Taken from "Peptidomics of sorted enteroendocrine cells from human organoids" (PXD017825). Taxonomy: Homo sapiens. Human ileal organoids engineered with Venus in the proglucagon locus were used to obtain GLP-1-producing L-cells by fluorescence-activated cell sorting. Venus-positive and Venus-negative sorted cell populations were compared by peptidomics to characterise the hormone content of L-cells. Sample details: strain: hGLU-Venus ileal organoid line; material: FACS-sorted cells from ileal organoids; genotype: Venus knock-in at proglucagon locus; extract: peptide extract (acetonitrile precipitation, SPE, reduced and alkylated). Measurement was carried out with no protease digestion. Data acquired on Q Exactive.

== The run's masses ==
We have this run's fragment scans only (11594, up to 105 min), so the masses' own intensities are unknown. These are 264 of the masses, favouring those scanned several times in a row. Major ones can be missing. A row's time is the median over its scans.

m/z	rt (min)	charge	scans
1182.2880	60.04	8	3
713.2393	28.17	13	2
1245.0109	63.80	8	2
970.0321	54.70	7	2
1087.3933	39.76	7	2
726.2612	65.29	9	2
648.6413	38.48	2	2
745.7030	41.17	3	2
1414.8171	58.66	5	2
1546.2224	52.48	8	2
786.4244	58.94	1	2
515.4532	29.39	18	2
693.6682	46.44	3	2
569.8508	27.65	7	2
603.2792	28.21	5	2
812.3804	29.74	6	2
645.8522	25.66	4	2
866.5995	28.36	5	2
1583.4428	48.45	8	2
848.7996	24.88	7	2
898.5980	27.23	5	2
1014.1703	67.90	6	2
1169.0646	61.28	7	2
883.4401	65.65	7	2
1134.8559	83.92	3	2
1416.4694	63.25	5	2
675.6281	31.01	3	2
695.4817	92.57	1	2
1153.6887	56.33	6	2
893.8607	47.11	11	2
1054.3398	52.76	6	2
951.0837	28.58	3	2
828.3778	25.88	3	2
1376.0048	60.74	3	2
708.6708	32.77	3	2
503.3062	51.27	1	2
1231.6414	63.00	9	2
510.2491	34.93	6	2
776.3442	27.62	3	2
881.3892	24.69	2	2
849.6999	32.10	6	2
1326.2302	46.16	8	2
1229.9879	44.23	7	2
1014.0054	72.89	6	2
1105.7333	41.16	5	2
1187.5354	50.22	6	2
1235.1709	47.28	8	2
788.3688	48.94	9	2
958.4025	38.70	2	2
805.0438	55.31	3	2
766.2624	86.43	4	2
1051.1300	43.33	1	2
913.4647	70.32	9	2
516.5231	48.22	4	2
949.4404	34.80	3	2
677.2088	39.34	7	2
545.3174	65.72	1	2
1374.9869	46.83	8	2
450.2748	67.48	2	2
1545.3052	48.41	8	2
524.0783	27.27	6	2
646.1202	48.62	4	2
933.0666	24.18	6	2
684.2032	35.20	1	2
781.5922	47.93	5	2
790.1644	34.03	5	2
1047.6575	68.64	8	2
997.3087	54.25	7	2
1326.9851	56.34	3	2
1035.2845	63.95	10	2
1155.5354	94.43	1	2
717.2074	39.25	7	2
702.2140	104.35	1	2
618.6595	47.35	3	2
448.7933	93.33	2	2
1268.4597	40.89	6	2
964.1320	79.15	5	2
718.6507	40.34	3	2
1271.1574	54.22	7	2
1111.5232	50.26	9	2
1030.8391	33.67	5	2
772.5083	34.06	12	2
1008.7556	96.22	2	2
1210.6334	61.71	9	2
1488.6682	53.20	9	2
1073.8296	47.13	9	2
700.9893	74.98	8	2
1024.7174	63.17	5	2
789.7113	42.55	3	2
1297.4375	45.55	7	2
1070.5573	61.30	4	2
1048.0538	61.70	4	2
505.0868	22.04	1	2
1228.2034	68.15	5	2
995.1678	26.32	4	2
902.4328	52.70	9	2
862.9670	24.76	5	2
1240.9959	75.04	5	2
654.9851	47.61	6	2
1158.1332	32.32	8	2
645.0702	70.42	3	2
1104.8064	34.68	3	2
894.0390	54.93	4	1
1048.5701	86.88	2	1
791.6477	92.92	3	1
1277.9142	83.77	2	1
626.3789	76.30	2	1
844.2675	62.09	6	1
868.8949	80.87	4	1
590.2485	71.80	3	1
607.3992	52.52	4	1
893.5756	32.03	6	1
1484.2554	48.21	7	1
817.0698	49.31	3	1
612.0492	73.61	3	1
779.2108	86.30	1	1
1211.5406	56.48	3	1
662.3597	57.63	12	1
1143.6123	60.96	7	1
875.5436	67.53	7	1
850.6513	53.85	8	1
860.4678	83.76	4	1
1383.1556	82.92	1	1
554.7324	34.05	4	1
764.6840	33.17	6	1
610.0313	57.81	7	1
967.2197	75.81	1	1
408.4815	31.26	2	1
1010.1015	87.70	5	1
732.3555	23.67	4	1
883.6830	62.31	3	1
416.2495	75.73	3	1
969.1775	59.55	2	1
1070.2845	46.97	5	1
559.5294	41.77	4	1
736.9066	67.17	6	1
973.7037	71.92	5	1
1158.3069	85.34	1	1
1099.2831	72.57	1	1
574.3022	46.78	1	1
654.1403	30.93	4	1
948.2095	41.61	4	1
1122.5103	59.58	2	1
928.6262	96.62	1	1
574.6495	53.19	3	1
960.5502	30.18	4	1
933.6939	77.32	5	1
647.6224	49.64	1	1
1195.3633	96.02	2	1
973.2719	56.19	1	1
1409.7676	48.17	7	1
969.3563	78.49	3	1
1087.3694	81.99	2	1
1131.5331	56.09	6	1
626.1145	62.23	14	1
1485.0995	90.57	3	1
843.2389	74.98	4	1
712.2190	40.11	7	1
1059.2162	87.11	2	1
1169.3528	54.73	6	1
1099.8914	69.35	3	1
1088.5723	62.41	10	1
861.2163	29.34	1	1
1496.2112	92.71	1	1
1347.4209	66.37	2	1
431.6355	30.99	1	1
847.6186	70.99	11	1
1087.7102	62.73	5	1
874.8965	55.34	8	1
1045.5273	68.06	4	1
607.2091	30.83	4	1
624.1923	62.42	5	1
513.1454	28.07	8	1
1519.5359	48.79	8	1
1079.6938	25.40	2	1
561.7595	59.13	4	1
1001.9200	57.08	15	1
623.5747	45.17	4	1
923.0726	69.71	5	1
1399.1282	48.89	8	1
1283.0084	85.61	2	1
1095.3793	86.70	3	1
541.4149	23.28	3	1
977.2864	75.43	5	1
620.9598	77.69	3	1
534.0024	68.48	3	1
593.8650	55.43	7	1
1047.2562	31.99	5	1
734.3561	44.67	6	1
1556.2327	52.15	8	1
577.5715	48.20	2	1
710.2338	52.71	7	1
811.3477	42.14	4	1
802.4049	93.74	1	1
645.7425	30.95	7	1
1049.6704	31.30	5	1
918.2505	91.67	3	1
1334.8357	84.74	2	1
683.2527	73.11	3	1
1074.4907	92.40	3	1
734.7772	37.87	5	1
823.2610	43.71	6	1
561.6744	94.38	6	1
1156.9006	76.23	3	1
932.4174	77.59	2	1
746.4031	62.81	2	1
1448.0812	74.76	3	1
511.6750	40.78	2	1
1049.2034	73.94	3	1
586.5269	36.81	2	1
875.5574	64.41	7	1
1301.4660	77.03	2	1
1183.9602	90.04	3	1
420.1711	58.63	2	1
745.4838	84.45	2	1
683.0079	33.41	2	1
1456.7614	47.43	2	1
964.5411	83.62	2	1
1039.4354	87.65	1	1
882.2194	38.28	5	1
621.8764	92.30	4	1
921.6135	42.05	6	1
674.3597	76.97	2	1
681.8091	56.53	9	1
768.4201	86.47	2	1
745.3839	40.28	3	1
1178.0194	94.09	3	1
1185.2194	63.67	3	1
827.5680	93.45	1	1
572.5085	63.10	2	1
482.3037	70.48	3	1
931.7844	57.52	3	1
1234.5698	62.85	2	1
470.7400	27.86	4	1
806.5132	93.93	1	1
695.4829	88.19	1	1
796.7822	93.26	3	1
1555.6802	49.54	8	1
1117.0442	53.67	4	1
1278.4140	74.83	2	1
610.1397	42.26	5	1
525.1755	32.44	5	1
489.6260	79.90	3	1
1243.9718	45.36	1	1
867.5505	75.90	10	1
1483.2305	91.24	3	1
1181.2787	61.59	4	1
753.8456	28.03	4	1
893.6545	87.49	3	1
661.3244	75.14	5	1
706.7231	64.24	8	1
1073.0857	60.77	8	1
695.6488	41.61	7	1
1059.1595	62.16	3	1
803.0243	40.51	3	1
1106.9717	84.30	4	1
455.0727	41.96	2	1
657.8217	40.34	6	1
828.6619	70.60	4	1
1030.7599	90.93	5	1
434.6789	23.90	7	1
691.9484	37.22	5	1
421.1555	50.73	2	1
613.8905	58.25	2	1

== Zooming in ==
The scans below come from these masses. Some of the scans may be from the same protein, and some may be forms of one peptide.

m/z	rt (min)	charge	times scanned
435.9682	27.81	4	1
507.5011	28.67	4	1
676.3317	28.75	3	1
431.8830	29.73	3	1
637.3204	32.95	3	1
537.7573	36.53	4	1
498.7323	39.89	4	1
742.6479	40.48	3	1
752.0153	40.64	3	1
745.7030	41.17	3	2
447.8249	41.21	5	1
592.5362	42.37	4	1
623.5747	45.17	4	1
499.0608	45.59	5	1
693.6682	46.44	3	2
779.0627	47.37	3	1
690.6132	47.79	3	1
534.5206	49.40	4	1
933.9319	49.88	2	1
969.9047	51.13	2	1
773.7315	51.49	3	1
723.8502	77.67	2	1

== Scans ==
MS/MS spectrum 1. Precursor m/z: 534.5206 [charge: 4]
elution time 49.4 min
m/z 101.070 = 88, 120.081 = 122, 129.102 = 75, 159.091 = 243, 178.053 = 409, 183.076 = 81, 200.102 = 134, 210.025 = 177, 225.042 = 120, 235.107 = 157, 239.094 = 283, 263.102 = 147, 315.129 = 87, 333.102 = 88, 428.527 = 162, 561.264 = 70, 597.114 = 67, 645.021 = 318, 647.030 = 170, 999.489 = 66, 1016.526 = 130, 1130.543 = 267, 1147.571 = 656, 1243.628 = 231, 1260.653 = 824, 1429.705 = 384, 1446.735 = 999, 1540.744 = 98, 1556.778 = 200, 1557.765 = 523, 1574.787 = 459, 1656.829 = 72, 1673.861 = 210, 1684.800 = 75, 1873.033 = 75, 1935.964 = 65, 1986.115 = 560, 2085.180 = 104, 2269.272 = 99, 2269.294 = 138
Candidate peptides: {"AQDFVQWLMNTKRNRNN": 0.99}
Source protein: Pro-glucagon (GCG, P01275)
Interpreted peaks: 1016.53 -> y8; 1147.57 -> y9; 1260.65 -> y10; 1446.74 -> y11; 1574.79 -> y12; 1673.86 -> y13; 1935.96 -> y15; 200.10 -> b2; 315.13 -> b3; 561.26 -> b5; 1130.54 -> y9-NH3; 1243.63 -> y10-NH3; 1429.71 -> y11-NH3; 1556.78 -> y12-H2O; 1557.77 -> y12-NH3; 1656.83 -> y13-NH3; 183.08 -> b2-NH3; 235.11 -> DF-CO internal; 263.10 -> DF internal; 101.07 -> imm. Q; 120.08 -> imm. F; 159.09 -> imm. W

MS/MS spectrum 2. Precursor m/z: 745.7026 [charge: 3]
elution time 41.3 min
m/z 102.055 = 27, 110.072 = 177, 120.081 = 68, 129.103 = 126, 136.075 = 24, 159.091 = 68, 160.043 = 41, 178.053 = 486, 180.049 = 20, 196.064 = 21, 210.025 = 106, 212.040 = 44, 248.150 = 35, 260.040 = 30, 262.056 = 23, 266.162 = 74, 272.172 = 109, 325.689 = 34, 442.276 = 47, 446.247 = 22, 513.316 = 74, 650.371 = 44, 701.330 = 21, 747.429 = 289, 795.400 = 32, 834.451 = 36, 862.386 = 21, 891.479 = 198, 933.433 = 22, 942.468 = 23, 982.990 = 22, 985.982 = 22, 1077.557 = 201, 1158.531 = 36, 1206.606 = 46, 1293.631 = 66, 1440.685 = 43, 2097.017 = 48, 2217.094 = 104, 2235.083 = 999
Candidate peptides: {"HKEDTLAFSEWGSPHAAVPR": 0.98}
Source protein: Pancreatic polypeptide prohormone (PPY, P01298)
Interpreted peaks: 272.17 -> y2; 442.28 -> y4; 513.32 -> y5; 650.37 -> y6; 325.69 -> y6++; 747.43 -> y7; 834.45 -> y8; 891.48 -> y9; 446.25 -> y9++; 1077.56 -> y10; 1206.61 -> y11; 1293.63 -> y12; 1440.69 -> y13; 266.16 -> b2; 795.40 -> b7; 942.47 -> b8; 1158.53 -> b10; 701.33 -> b12++; 248.15 -> b2-H2O; 2235.08 -> precursor; 102.06 -> imm. E; 110.07 -> imm. H; 120.08 -> imm. F; 159.09 -> imm. W

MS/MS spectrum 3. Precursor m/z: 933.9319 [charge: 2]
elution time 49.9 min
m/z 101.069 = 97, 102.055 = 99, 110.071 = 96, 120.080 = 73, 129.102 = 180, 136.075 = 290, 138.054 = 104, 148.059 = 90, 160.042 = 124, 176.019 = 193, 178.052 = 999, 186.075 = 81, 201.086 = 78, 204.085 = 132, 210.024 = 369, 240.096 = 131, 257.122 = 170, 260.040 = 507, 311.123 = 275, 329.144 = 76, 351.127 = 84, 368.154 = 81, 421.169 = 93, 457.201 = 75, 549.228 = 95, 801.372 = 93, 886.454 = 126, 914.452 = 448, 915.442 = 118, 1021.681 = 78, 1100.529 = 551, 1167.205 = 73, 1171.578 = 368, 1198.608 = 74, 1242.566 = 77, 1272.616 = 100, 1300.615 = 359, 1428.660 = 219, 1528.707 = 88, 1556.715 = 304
Candidate peptides: {"LSDDDRVIWAEQQYE": 0.99}
Source protein: Neuroendocrine convertase 1 (PCSK1, P29120)
Interpreted peaks: 148.06 -> y1; 311.12 -> y2; 801.37 -> b7; 914.45 -> b8; 1100.53 -> b9; 1171.58 -> b10; 1300.62 -> b11; 1428.66 -> b12; 1556.72 -> b13; 421.17 -> y3-H2O; 549.23 -> y4-H2O; 886.45 -> a8; 1272.62 -> a11; 201.09 -> AE internal; 257.12 -> QQ internal; 329.14 -> AEQ internal; 457.20 -> AEQQ internal; 101.07 -> imm. Q; 102.06 -> imm. E; 136.08 -> imm. Y

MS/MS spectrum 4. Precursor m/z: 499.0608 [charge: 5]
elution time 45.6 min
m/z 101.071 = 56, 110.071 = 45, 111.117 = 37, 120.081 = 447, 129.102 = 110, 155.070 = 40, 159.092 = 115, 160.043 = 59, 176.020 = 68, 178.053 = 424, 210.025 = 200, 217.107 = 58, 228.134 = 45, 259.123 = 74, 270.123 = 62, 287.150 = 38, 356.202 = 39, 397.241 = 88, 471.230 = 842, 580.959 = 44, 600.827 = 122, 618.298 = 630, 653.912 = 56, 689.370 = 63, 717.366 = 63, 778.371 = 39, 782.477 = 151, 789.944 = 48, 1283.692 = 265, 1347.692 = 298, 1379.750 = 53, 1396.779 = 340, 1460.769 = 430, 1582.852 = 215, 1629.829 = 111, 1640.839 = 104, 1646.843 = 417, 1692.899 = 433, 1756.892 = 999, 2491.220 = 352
Candidate peptides: {"RAQDFVQWLM[Oxidation]NTKRNRNNIA": 0.90}
Source protein: Pro-glucagon (GCG, P01275)
Interpreted peaks: 600.83 -> y10++; 1347.69 -> y11; 1460.77 -> y12; 1646.84 -> y13; 356.20 -> b3; 471.23 -> b4; 618.30 -> b5; 717.37 -> b6; 1283.69 -> y11-CH4SO; 1396.78 -> y12-CH4SO; 1582.85 -> y13-CH4SO; 1629.83 -> y13-NH3; 1756.89 -> y14-H2O; 689.37 -> a6; 228.13 -> VQ internal; 101.07 -> imm. Q; 120.08 -> imm. F; 159.09 -> imm. W

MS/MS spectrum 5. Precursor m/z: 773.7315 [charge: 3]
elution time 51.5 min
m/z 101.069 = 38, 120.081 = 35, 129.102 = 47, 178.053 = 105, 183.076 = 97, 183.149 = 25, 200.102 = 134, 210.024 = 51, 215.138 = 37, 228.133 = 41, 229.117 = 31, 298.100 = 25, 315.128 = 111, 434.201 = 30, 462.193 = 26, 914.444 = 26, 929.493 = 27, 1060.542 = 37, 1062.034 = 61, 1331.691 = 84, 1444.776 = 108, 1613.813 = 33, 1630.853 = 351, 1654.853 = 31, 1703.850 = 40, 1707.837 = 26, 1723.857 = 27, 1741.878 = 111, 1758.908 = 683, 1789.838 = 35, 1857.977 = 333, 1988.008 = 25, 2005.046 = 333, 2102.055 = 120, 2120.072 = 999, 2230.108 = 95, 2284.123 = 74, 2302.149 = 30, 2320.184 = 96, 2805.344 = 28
Relative to scan 1, this peptide measures about 184.12 Da heavier. Recurring here: scan 1's b2 and b3. Moved by the same mass: scan 1's y9 to 1331.69 (y11 here), y10 to 1444.78 (y12 here), y11 to 1630.85 (y13 here), y12 to 1758.91 (y14 here), y13 to 1857.98 (y15 here).
Candidate peptides: {"AQDFVQWLMNTKRNRNNIA": 0.90}
Source protein: Pro-glucagon (GCG, P01275)
Interpreted peaks: 1331.69 -> y11; 1444.78 -> y12; 1630.85 -> y13; 1758.91 -> y14; 1857.98 -> y15; 929.49 -> y15++; 2005.05 -> y16; 2120.07 -> y17; 1060.54 -> y17++; 200.10 -> b2; 315.13 -> b3; 462.19 -> b4; 2230.11 -> b18; 1613.81 -> y13-NH3; 1741.88 -> y14-NH3; 1988.01 -> y16-NH3; 2102.06 -> y17-H2O; 183.08 -> b2-NH3; 298.10 -> b3-NH3; 434.20 -> a4; 228.13 -> VQ internal; 101.07 -> imm. Q; 120.08 -> imm. F

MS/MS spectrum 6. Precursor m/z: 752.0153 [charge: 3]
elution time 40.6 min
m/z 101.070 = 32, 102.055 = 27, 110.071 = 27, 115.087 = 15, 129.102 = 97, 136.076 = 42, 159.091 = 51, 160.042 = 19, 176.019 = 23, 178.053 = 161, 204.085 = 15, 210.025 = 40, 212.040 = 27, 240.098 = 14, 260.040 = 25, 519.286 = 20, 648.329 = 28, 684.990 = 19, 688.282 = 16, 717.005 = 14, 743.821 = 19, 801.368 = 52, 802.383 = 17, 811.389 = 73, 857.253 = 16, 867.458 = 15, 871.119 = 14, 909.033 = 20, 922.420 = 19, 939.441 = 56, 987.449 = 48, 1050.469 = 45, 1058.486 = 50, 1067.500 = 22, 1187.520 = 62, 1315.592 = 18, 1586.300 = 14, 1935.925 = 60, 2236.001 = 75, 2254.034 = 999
Candidate peptides: {"SDDDRVIWAEQQYEKERS": 0.99}
Source protein: Neuroendocrine convertase 1 (PCSK1, P29120)
Interpreted peaks: 519.29 -> y4; 648.33 -> y5; 811.39 -> y6; 939.44 -> y7; 1067.50 -> y8; 688.28 -> b6; 801.37 -> b7; 987.45 -> b8; 1058.49 -> b9; 1187.52 -> b10; 1315.59 -> b11; 922.42 -> y7-NH3; 1050.47 -> y8-NH3; 2254.03 -> precursor; 101.07 -> imm. Q; 102.06 -> imm. E; 136.08 -> imm. Y; 159.09 -> imm. W

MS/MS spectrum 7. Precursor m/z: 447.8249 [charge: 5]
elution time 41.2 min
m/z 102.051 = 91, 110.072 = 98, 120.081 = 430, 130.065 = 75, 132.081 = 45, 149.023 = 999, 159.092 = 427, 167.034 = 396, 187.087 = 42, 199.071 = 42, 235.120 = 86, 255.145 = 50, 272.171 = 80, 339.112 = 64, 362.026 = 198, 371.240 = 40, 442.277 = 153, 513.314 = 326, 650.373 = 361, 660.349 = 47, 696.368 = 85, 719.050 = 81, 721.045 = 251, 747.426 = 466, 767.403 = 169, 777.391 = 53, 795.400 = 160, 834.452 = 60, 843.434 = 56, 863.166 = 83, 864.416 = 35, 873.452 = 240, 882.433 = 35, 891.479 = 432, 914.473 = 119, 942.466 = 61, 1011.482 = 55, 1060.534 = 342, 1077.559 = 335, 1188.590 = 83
Same neutral mass as scan 2, in a different charge state and at about the same time. Shared peaks include that scan's y2, y4, y5, y6, y7, y8, y9 and y10.
Candidate peptides: {"HKEDTLAFSEWGSPHAAVPR": 0.99}
Source protein: Pancreatic polypeptide prohormone (PPY, P01298)
Interpreted peaks: 272.17 -> y2; 371.24 -> y3; 442.28 -> y4; 513.31 -> y5; 650.37 -> y6; 747.43 -> y7; 834.45 -> y8; 891.48 -> y9; 1077.56 -> y10; 795.40 -> b7; 942.47 -> b8; 255.15 -> y2-NH3; 1060.53 -> y10-NH3; 1188.59 -> y11-H2O; 777.39 -> b7-H2O; 1011.48 -> b9-H2O; 767.40 -> a7; 914.47 -> a8; 235.12 -> PH internal; 110.07 -> imm. H; 120.08 -> imm. F; 159.09 -> imm. W

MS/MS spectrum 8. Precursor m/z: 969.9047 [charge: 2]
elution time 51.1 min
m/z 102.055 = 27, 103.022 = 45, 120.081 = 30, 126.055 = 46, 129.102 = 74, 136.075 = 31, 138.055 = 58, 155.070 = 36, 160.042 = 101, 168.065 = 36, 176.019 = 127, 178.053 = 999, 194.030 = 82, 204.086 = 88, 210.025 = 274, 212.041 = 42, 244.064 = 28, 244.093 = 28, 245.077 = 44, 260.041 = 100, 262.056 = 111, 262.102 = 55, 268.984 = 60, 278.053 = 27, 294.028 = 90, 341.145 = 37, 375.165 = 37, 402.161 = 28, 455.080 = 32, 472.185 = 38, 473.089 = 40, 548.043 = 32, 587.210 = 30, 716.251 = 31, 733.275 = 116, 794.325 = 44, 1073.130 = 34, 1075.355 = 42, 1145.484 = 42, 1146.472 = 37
Candidate peptides: {"SFSASQADPLSDPDQMNE": 0.60}
Source protein: Pro-glucagon (GCG, P01275), if the peptide is right
Interpreted peaks: 262.10 -> y2; 733.28 -> y6; 1145.48 -> y10; 794.33 -> b8; 244.09 -> y2-H2O; 245.08 -> y2-NH3; 716.25 -> y6-NH3; 375.17 -> b4-H2O; 102.06 -> imm. E; 120.08 -> imm. F

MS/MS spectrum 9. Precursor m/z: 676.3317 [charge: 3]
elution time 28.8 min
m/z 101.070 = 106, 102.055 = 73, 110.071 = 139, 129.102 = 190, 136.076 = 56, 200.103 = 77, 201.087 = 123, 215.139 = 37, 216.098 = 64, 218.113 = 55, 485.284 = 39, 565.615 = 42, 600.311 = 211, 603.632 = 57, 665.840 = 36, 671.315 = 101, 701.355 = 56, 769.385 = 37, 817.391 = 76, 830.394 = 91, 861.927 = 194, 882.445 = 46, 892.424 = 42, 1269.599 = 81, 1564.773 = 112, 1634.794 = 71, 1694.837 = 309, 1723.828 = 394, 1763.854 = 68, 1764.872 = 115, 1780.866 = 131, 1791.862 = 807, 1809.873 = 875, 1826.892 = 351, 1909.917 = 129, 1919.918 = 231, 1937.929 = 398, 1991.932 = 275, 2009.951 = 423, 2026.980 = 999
Candidate peptides: {"RSLQDTEEKSRSFSASQA": 0.99}
Source protein: Pro-glucagon (GCG, P01275)
Interpreted peaks: 218.11 -> y2; 892.42 -> y16++; 485.28 -> b4; 600.31 -> b5; 701.36 -> b6; 830.39 -> b7; 665.84 -> b11++; 1564.77 -> b13; 861.93 -> b15++; 1809.87 -> b16; 1937.93 -> b17; 200.10 -> y2-H2O; 201.09 -> y2-NH3; 1634.79 -> b14-NH3; 817.39 -> b14-H2O++; 1791.86 -> b16-H2O; 1919.92 -> b17-H2O; 2026.98 -> precursor; 216.10 -> SQ internal; 101.07 -> imm. Q; 102.06 -> imm. E

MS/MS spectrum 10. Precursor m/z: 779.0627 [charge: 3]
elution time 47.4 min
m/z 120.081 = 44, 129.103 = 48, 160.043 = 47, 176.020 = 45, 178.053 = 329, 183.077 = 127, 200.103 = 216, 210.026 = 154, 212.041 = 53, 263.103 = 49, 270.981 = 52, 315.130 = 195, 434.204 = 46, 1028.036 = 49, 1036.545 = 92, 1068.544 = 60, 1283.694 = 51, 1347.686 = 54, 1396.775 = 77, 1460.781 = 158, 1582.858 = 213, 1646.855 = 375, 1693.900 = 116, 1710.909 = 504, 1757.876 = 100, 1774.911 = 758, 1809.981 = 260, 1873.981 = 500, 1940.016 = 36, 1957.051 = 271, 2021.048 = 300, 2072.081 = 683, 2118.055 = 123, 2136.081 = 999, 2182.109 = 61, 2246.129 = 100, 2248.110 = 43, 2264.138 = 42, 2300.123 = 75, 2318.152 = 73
Relative to scan 5, this peptide measures about 15.99 Da heavier. Recurring here: that scan's b2 and b3. Shifted by that mass: scan 5's b18 to 2246.13, y11 to 1347.69, y12 to 1460.78, y13 to 1646.86, y14 to 1774.91.
Candidate peptides: {"AQDFVQWLM[Oxidation]NTKRNRNNIA": 0.98}
Source protein: Pro-glucagon (GCG, P01275)
Interpreted peaks: 1347.69 -> y11; 1460.78 -> y12; 1646.86 -> y13; 1774.91 -> y14; 1873.98 -> y15; 2021.05 -> y16; 2136.08 -> y17; 1068.54 -> y17++; 2264.14 -> y18; 200.10 -> b2; 315.13 -> b3; 2246.13 -> b18; 1283.69 -> y11-CH4SO; 1396.78 -> y12-CH4SO; 1582.86 -> y13-CH4SO; 1710.91 -> y14-CH4SO; 1757.88 -> y14-NH3; 1809.98 -> y15-CH4SO; 1957.05 -> y16-CH4SO; 2072.08 -> y17-CH4SO; 2118.06 -> y17-H2O; 1036.55 -> y17-CH4SO++; 183.08 -> b2-NH3; 263.10 -> DF internal; 120.08 -> imm. F

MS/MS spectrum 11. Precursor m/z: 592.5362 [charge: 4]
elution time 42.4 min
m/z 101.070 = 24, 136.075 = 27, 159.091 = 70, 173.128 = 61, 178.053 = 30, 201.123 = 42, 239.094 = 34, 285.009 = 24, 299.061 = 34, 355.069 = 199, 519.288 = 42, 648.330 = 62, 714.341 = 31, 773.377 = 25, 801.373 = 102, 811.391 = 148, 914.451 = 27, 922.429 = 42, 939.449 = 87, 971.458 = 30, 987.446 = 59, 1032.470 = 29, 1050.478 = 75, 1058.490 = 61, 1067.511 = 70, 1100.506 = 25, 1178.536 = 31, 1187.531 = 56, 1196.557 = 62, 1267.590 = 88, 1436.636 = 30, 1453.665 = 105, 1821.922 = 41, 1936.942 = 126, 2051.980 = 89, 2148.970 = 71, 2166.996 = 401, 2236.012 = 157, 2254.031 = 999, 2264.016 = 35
Relative to scan 6, this peptide measures about 113.09 Da heavier. Recurring here: that scan's y4, y5, y6, y7 and y8. Shifted by that mass: scan 6's b6 to 801.37 (b7 here), b7 to 914.45 (b8 here).
Candidate peptides: {"LSDDDRVIWAEQQYEKERS": 0.99}
Source protein: Neuroendocrine convertase 1 (PCSK1, P29120)
Interpreted peaks: 519.29 -> y4; 648.33 -> y5; 811.39 -> y6; 939.45 -> y7; 1067.51 -> y8; 1196.56 -> y9; 1267.59 -> y10; 1453.67 -> y11; 1821.92 -> y14; 1936.94 -> y15; 2051.98 -> y16; 2167.00 -> y17; 2254.03 -> y18; 201.12 -> b2; 801.37 -> b7; 914.45 -> b8; 922.43 -> y7-NH3; 1050.48 -> y8-NH3; 1178.54 -> y9-H2O; 1436.64 -> y11-NH3; 2148.97 -> y17-H2O; 2236.01 -> y18-H2O; 173.13 -> a2; 773.38 -> a7; 101.07 -> imm. Q; 136.08 -> imm. Y; 159.09 -> imm. W

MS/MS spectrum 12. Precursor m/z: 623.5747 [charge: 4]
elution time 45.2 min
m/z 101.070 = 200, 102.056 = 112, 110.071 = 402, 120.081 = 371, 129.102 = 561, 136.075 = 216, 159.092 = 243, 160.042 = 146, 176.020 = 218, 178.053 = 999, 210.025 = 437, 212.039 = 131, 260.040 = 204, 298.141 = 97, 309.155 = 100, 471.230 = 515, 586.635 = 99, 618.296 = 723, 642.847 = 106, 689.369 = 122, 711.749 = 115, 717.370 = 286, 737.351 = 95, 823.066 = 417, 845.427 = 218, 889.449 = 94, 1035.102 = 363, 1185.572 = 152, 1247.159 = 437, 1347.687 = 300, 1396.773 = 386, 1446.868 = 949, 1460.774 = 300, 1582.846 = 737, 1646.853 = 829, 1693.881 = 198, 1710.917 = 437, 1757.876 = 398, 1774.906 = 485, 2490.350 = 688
The same neutral mass as scan 4, at another charge and at about the same time. Shared peaks include scan 4's b4, b5, b6, y11, y12 and y13.
Candidate peptides: {"RAQDFVQWLM[Oxidation]NTKRNRNNIA": 0.90}
Source protein: Pro-glucagon (GCG, P01275)
Interpreted peaks: 1347.69 -> y11; 1460.77 -> y12; 1646.85 -> y13; 1774.91 -> y14; 471.23 -> b4; 618.30 -> b5; 717.37 -> b6; 845.43 -> b7; 1396.77 -> y12-CH4SO; 1582.85 -> y13-CH4SO; 1710.92 -> y14-CH4SO; 1757.88 -> y14-NH3; 689.37 -> a6; 101.07 -> imm. Q; 120.08 -> imm. F; 159.09 -> imm. W

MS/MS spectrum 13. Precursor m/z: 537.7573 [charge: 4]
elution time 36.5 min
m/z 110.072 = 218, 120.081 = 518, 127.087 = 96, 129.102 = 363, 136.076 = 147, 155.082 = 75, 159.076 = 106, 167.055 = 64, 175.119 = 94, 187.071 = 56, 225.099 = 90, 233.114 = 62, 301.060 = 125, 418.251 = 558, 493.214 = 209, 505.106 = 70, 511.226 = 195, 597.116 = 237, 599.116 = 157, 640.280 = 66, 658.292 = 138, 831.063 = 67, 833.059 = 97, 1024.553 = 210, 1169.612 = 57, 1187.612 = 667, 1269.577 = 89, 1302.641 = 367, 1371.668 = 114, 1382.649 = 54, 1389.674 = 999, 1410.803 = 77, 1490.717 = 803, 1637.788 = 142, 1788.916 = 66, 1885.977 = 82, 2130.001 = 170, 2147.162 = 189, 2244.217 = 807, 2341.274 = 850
Candidate peptides: {"HSQGTFTSDYSKYLDSRR": 0.99}
Source protein: Pro-glucagon (GCG, P01275)
Interpreted peaks: 175.12 -> y1; 418.25 -> y3; 1024.55 -> y8; 1187.61 -> y9; 1302.64 -> y10; 1389.67 -> y11; 1490.72 -> y12; 1637.79 -> y13; 225.10 -> b2; 511.23 -> b5; 658.29 -> b6; 1169.61 -> y9-H2O; 1371.67 -> y11-H2O; 493.21 -> b5-H2O; 640.28 -> b6-H2O; 159.08 -> GT internal; 110.07 -> imm. H; 120.08 -> imm. F; 136.08 -> imm. Y

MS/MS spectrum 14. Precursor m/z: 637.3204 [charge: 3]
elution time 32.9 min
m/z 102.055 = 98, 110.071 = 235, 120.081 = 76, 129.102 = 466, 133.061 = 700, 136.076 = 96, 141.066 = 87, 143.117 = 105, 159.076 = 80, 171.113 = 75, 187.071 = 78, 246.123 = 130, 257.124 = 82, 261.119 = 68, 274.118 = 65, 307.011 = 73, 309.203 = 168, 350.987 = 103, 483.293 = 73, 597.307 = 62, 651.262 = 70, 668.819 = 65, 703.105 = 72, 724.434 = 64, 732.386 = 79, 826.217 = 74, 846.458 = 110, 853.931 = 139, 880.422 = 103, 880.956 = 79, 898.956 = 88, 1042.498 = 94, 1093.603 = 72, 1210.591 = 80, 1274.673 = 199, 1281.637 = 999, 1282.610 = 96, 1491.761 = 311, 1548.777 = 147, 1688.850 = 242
Candidate peptides: {"SWKPRSQQPDAPLGTGAN": 0.90}
Source protein: Gastrin (GAST, P01350)
Interpreted peaks: 133.06 -> y1; 261.12 -> y3; 274.12 -> b2; 1210.59 -> b10; 1281.64 -> b11; 1491.76 -> b13; 1548.78 -> b14; 853.93 -> b16++; 187.07 -> y2-NH3; 1688.85 -> b16-H2O; 246.12 -> a2; 141.07 -> GT-H2O internal; 143.12 -> LG-CO internal; 159.08 -> GT internal; 171.11 -> LG internal; 257.12 -> QQ internal; 597.31 -> PRSQQ internal

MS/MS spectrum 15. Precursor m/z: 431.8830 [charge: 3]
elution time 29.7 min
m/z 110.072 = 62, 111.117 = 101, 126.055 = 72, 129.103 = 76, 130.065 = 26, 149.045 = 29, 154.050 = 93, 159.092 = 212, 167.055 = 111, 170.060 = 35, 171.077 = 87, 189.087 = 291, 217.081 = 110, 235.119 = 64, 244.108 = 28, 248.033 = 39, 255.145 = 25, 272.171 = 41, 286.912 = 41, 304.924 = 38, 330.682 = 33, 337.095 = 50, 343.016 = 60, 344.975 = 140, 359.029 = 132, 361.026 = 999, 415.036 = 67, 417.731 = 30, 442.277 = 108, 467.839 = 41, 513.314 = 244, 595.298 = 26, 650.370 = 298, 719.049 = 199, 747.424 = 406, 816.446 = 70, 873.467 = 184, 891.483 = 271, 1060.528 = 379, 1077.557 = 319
Compared with scan 2, the neutral mass is about 941.46 Da lighter. The peaks in common include scan 2's y2, y4, y5, y6, y7, y9 and y10.
Candidate peptides: {"SEWGSPHAAVPR": 0.99}
Source protein: Pancreatic polypeptide prohormone (PPY, P01298)
Interpreted peaks: 272.17 -> y2; 442.28 -> y4; 513.31 -> y5; 650.37 -> y6; 747.42 -> y7; 417.73 -> y8++; 891.48 -> y9; 1077.56 -> y10; 217.08 -> b2; 255.15 -> y2-NH3; 816.45 -> y8-H2O; 873.47 -> y9-H2O; 1060.53 -> y10-NH3; 189.09 -> a2; 235.12 -> PH internal; 244.11 -> WG internal; 110.07 -> imm. H; 159.09 -> imm. W

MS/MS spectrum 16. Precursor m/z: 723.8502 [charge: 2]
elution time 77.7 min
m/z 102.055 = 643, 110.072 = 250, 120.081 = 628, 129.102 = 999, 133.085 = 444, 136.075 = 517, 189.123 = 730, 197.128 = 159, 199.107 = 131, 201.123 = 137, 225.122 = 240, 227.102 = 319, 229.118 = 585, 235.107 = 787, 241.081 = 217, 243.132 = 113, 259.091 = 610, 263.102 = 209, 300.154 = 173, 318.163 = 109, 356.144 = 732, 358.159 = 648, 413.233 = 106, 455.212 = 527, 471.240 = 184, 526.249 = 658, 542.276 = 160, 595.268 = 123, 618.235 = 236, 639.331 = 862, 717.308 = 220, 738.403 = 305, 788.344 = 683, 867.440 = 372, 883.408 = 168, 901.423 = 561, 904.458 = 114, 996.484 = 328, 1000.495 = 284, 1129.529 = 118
Candidate peptides: {"DFPEEVAIVEELG": 0.90}
Source protein: Pro-glucagon (GCG, P01275)
Interpreted peaks: 189.12 -> y2; 318.16 -> y3; 263.10 -> b2; 618.24 -> b5; 717.31 -> b6; 788.34 -> b7; 901.42 -> b8; 1000.50 -> b9; 1129.53 -> b10; 300.15 -> y3-H2O; 883.41 -> b8-H2O; 235.11 -> a2; 356.14 -> PEE internal; 358.16 -> EEV internal; 455.21 -> PEEV internal; 471.24 -> IVEE internal; 526.25 -> PEEVA internal; 639.33 -> PEEVAI internal; 102.06 -> imm. E; 120.08 -> imm. F

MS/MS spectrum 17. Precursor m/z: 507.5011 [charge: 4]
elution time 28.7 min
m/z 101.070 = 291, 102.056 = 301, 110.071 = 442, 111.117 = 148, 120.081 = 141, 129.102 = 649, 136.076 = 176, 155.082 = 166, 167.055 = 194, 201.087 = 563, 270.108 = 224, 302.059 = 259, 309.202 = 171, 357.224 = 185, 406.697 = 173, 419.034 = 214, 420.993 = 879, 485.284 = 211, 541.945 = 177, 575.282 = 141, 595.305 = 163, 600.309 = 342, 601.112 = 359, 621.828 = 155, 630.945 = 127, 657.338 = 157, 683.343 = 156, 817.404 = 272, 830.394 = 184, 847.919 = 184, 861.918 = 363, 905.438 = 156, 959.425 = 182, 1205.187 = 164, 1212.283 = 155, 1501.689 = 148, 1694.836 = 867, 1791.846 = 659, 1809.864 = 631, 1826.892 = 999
Same neutral mass as scan 9, in a different charge state and at about the same time. The peaks in common include that scan's b4, b5, b7, b15++ and b16.
Candidate peptides: {"RSLQDTEEKSRSFSASQA": 0.90}
Source protein: Pro-glucagon (GCG, P01275)
Interpreted peaks: 357.22 -> b3; 485.28 -> b4; 600.31 -> b5; 830.39 -> b7; 959.43 -> b8; 861.92 -> b15++; 1809.86 -> b16; 905.44 -> b16++; 201.09 -> y2-NH3; 683.34 -> b6-H2O; 406.70 -> b7-H2O++; 817.40 -> b14-H2O++; 1791.85 -> b16-H2O; 101.07 -> imm. Q; 102.06 -> imm. E; 120.08 -> imm. F

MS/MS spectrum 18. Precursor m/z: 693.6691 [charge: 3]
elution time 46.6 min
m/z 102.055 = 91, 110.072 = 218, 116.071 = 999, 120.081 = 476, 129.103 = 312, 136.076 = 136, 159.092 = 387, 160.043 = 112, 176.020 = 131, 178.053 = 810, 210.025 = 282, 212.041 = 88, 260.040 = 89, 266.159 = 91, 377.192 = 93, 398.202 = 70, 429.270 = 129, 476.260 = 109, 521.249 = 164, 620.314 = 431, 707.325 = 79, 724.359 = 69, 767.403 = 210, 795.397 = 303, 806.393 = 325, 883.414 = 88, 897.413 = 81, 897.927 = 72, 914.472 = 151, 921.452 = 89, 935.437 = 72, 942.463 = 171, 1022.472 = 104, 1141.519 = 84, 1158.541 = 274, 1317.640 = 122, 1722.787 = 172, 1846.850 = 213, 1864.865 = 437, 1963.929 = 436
Relative to scan 2, this peptide measures about 156.10 Da lighter. Shared peaks include scan 2's b2, b7, b8 and b10. Shifted by that mass: scan 2's y2 to 116.07 (y1 here), y10 to 921.45 (y9 here).
Candidate peptides: {"HKEDTLAFSEWGSPHAAVP": 0.99}
Source protein: Pancreatic polypeptide prohormone (PPY, P01298)
Interpreted peaks: 116.07 -> y1; 921.45 -> y9; 266.16 -> b2; 724.36 -> b6; 795.40 -> b7; 398.20 -> b7++; 942.46 -> b8; 1158.54 -> b10; 1722.79 -> b15; 897.41 -> b16++; 1864.87 -> b17; 1963.93 -> b18; 377.19 -> b3-H2O; 707.33 -> b6-NH3; 1141.52 -> b10-NH3; 1846.85 -> b17-H2O; 767.40 -> a7; 914.47 -> a8; 476.26 -> PHAAV internal; 102.06 -> imm. E; 110.07 -> imm. H; 120.08 -> imm. F; 159.09 -> imm. W

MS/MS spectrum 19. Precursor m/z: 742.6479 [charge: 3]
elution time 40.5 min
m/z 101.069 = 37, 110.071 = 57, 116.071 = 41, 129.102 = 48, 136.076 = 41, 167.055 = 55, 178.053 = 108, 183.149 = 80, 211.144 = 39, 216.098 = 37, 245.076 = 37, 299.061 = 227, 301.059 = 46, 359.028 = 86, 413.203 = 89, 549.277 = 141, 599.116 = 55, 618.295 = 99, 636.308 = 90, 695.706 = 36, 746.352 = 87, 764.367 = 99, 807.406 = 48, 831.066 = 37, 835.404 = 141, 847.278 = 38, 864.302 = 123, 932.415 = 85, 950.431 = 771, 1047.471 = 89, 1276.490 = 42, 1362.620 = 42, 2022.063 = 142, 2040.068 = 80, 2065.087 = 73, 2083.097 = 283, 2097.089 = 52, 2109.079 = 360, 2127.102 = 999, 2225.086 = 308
Candidate peptides: {"RSFSASQADPLSDPDQM[Oxidation]NED": 0.90}
Source protein: Pro-glucagon (GCG, P01275)
Interpreted peaks: 864.30 -> y7; 1276.49 -> y11; 549.28 -> b5; 636.31 -> b6; 764.37 -> b7; 835.40 -> b8; 950.43 -> b9; 1362.62 -> b13; 245.08 -> y2-H2O; 847.28 -> y7-NH3; 618.30 -> b6-H2O; 746.35 -> b7-H2O; 932.42 -> b9-H2O; 807.41 -> a8; 413.20 -> DPLS internal; 101.07 -> imm. Q

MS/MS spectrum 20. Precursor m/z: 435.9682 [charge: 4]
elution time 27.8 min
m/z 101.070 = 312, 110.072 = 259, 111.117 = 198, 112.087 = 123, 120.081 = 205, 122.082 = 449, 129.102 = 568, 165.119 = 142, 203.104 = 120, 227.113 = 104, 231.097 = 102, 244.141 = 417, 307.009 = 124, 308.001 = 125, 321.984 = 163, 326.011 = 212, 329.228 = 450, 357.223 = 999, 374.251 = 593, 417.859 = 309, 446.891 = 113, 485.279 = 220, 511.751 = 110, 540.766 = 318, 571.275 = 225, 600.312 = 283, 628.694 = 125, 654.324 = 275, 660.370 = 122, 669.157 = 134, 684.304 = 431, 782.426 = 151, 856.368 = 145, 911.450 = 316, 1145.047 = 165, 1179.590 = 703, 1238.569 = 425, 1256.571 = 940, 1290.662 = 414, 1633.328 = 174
Compared with scan 17, the neutral mass is about 286.13 Da lighter. Recurring here: that scan's b3, b4 and b5.
Candidate peptides: {"RSLQDTEEKSRSFSA": 0.99}
Source protein: Pro-glucagon (GCG, P01275)
Interpreted peaks: 654.32 -> y6; 782.43 -> y7; 911.45 -> y8; 571.28 -> y10++; 1256.57 -> y11; 244.14 -> b2; 357.22 -> b3; 485.28 -> b4; 600.31 -> b5; 511.75 -> y9-H2O++; 1238.57 -> y11-H2O; 684.30 -> y12-NH3++; 227.11 -> b2-NH3; 329.23 -> a3; 231.10 -> TE internal; 101.07 -> imm. Q; 112.09 -> imm. R-NH3; 120.08 -> imm. F

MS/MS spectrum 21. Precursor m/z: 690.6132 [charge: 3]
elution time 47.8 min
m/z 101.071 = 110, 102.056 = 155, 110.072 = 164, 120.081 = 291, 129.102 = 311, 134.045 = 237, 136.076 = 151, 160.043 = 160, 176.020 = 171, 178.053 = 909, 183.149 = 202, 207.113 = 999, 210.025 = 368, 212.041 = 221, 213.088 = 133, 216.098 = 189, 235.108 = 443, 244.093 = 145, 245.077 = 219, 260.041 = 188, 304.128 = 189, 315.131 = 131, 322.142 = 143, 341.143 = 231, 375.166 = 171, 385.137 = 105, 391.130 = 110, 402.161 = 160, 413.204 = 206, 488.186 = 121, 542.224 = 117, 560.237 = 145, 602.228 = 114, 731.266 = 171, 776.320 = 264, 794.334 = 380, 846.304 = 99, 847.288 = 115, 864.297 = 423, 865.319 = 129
Candidate peptides: {"SFSASQADPLSDPDQM[Oxidation]NED": 0.90}
Source protein: Pro-glucagon (GCG, P01275)
Interpreted peaks: 134.05 -> y1; 864.30 -> y7; 235.11 -> b2; 322.14 -> b3; 794.33 -> b8; 245.08 -> y2-H2O; 846.30 -> y7-H2O; 847.29 -> y7-NH3; 304.13 -> b3-H2O; 375.17 -> b4-H2O; 776.32 -> b8-H2O; 207.11 -> a2; 213.09 -> DP internal; 216.10 -> SQ internal; 244.09 -> DQ internal; 315.13 -> QAD internal; 341.14 -> PDQ internal; 391.13 -> DQM[Oxidation] internal; 402.16 -> SQAD internal; 413.20 -> DPLS internal; 602.23 -> PDQM[Oxidation]N internal; 731.27 -> PDQM[Oxidation]NE internal; 101.07 -> imm. Q; 102.06 -> imm. E; 120.08 -> imm. F

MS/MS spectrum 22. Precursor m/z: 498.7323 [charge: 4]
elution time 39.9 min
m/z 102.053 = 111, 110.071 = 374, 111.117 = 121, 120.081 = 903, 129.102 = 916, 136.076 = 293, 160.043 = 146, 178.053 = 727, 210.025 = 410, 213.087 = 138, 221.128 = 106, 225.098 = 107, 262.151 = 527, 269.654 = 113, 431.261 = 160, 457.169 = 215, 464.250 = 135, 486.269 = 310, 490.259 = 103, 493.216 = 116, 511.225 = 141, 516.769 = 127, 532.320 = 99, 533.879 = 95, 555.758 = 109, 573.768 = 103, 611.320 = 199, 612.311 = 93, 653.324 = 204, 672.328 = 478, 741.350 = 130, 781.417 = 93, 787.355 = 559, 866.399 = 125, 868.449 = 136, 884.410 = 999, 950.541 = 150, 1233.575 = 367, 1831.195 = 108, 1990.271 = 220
Relative to scan 13, this peptide measures about 156.10 Da lighter. Shared peaks include scan 13's b2 and b5. Moved by the same mass: that scan's y3 to 262.15 (y2 here), y8 to 868.45 (y7 here), y11 to 1233.58 (y10 here).
Candidate peptides: {"HSQGTFTSDYSKYLDSR": 0.99}
Source protein: Pro-glucagon (GCG, P01275)
Interpreted peaks: 262.15 -> y2; 490.26 -> y4; 653.32 -> y5; 781.42 -> y6; 868.45 -> y7; 573.77 -> y9++; 1233.58 -> y10; 741.35 -> y12++; 884.41 -> y15++; 225.10 -> b2; 511.23 -> b5; 493.22 -> b5-H2O; 110.07 -> imm. H; 120.08 -> imm. F; 136.08 -> imm. Y

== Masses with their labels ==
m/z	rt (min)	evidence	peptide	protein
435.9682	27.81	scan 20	RSLQDTEEKSRSFSA	GCG
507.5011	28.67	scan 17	RSLQDTEEKSRSFSASQA	GCG
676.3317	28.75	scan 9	RSLQDTEEKSRSFSASQA	GCG
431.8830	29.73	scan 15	SEWGSPHAAVPR	PPY
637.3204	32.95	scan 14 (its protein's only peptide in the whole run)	SWKPRSQQPDAPLGTGAN	GAST (rests on one peptide)
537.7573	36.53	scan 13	HSQGTFTSDYSKYLDSRR	GCG
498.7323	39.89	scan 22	HSQGTFTSDYSKYLDSR	GCG
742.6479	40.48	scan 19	RSFSASQADPLSDPDQM[Oxidation]NED	GCG
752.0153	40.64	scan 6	SDDDRVIWAEQQYEKERS	PCSK1
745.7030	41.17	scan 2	HKEDTLAFSEWGSPHAAVPR	PPY
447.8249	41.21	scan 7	HKEDTLAFSEWGSPHAAVPR	PPY
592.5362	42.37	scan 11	LSDDDRVIWAEQQYEKERS	PCSK1
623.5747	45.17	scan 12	RAQDFVQWLM[Oxidation]NTKRNRNNIA	GCG
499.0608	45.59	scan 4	RAQDFVQWLM[Oxidation]NTKRNRNNIA	GCG
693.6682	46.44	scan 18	HKEDTLAFSEWGSPHAAVP	PPY
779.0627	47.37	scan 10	AQDFVQWLM[Oxidation]NTKRNRNNIA	GCG
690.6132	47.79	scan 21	SFSASQADPLSDPDQM[Oxidation]NED	GCG
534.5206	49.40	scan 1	AQDFVQWLMNTKRNRNN	GCG
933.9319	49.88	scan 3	LSDDDRVIWAEQQYE	PCSK1
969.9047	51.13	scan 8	SFSASQADPLSDPDQMNE (uncertain)	GCG, if the peptide is right
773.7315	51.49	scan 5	AQDFVQWLMNTKRNRNNIA	GCG
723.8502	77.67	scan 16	DFPEEVAIVEELG	GCG

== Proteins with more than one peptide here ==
- Scans 1, 4, 5, 9, 10, 12, 13, 16, 17, 19, 20, 21 and 22: 10 peptides of Pro-glucagon (GCG, P01275). These scans cover residues 21-50, 53-89 and 131-143 of its 180 residues. Scan 8 may belong here too.
- Scans 2, 7, 15 and 18: 3 peptides of Pancreatic polypeptide prohormone (PPY, P01298). These scans cover residues 69-88 of its 95 residues.
- Scans 3, 6 and 11: 3 peptides of Neuroendocrine convertase 1 (PCSK1, P29120). These scans cover residues 90-108 of its 753 residues.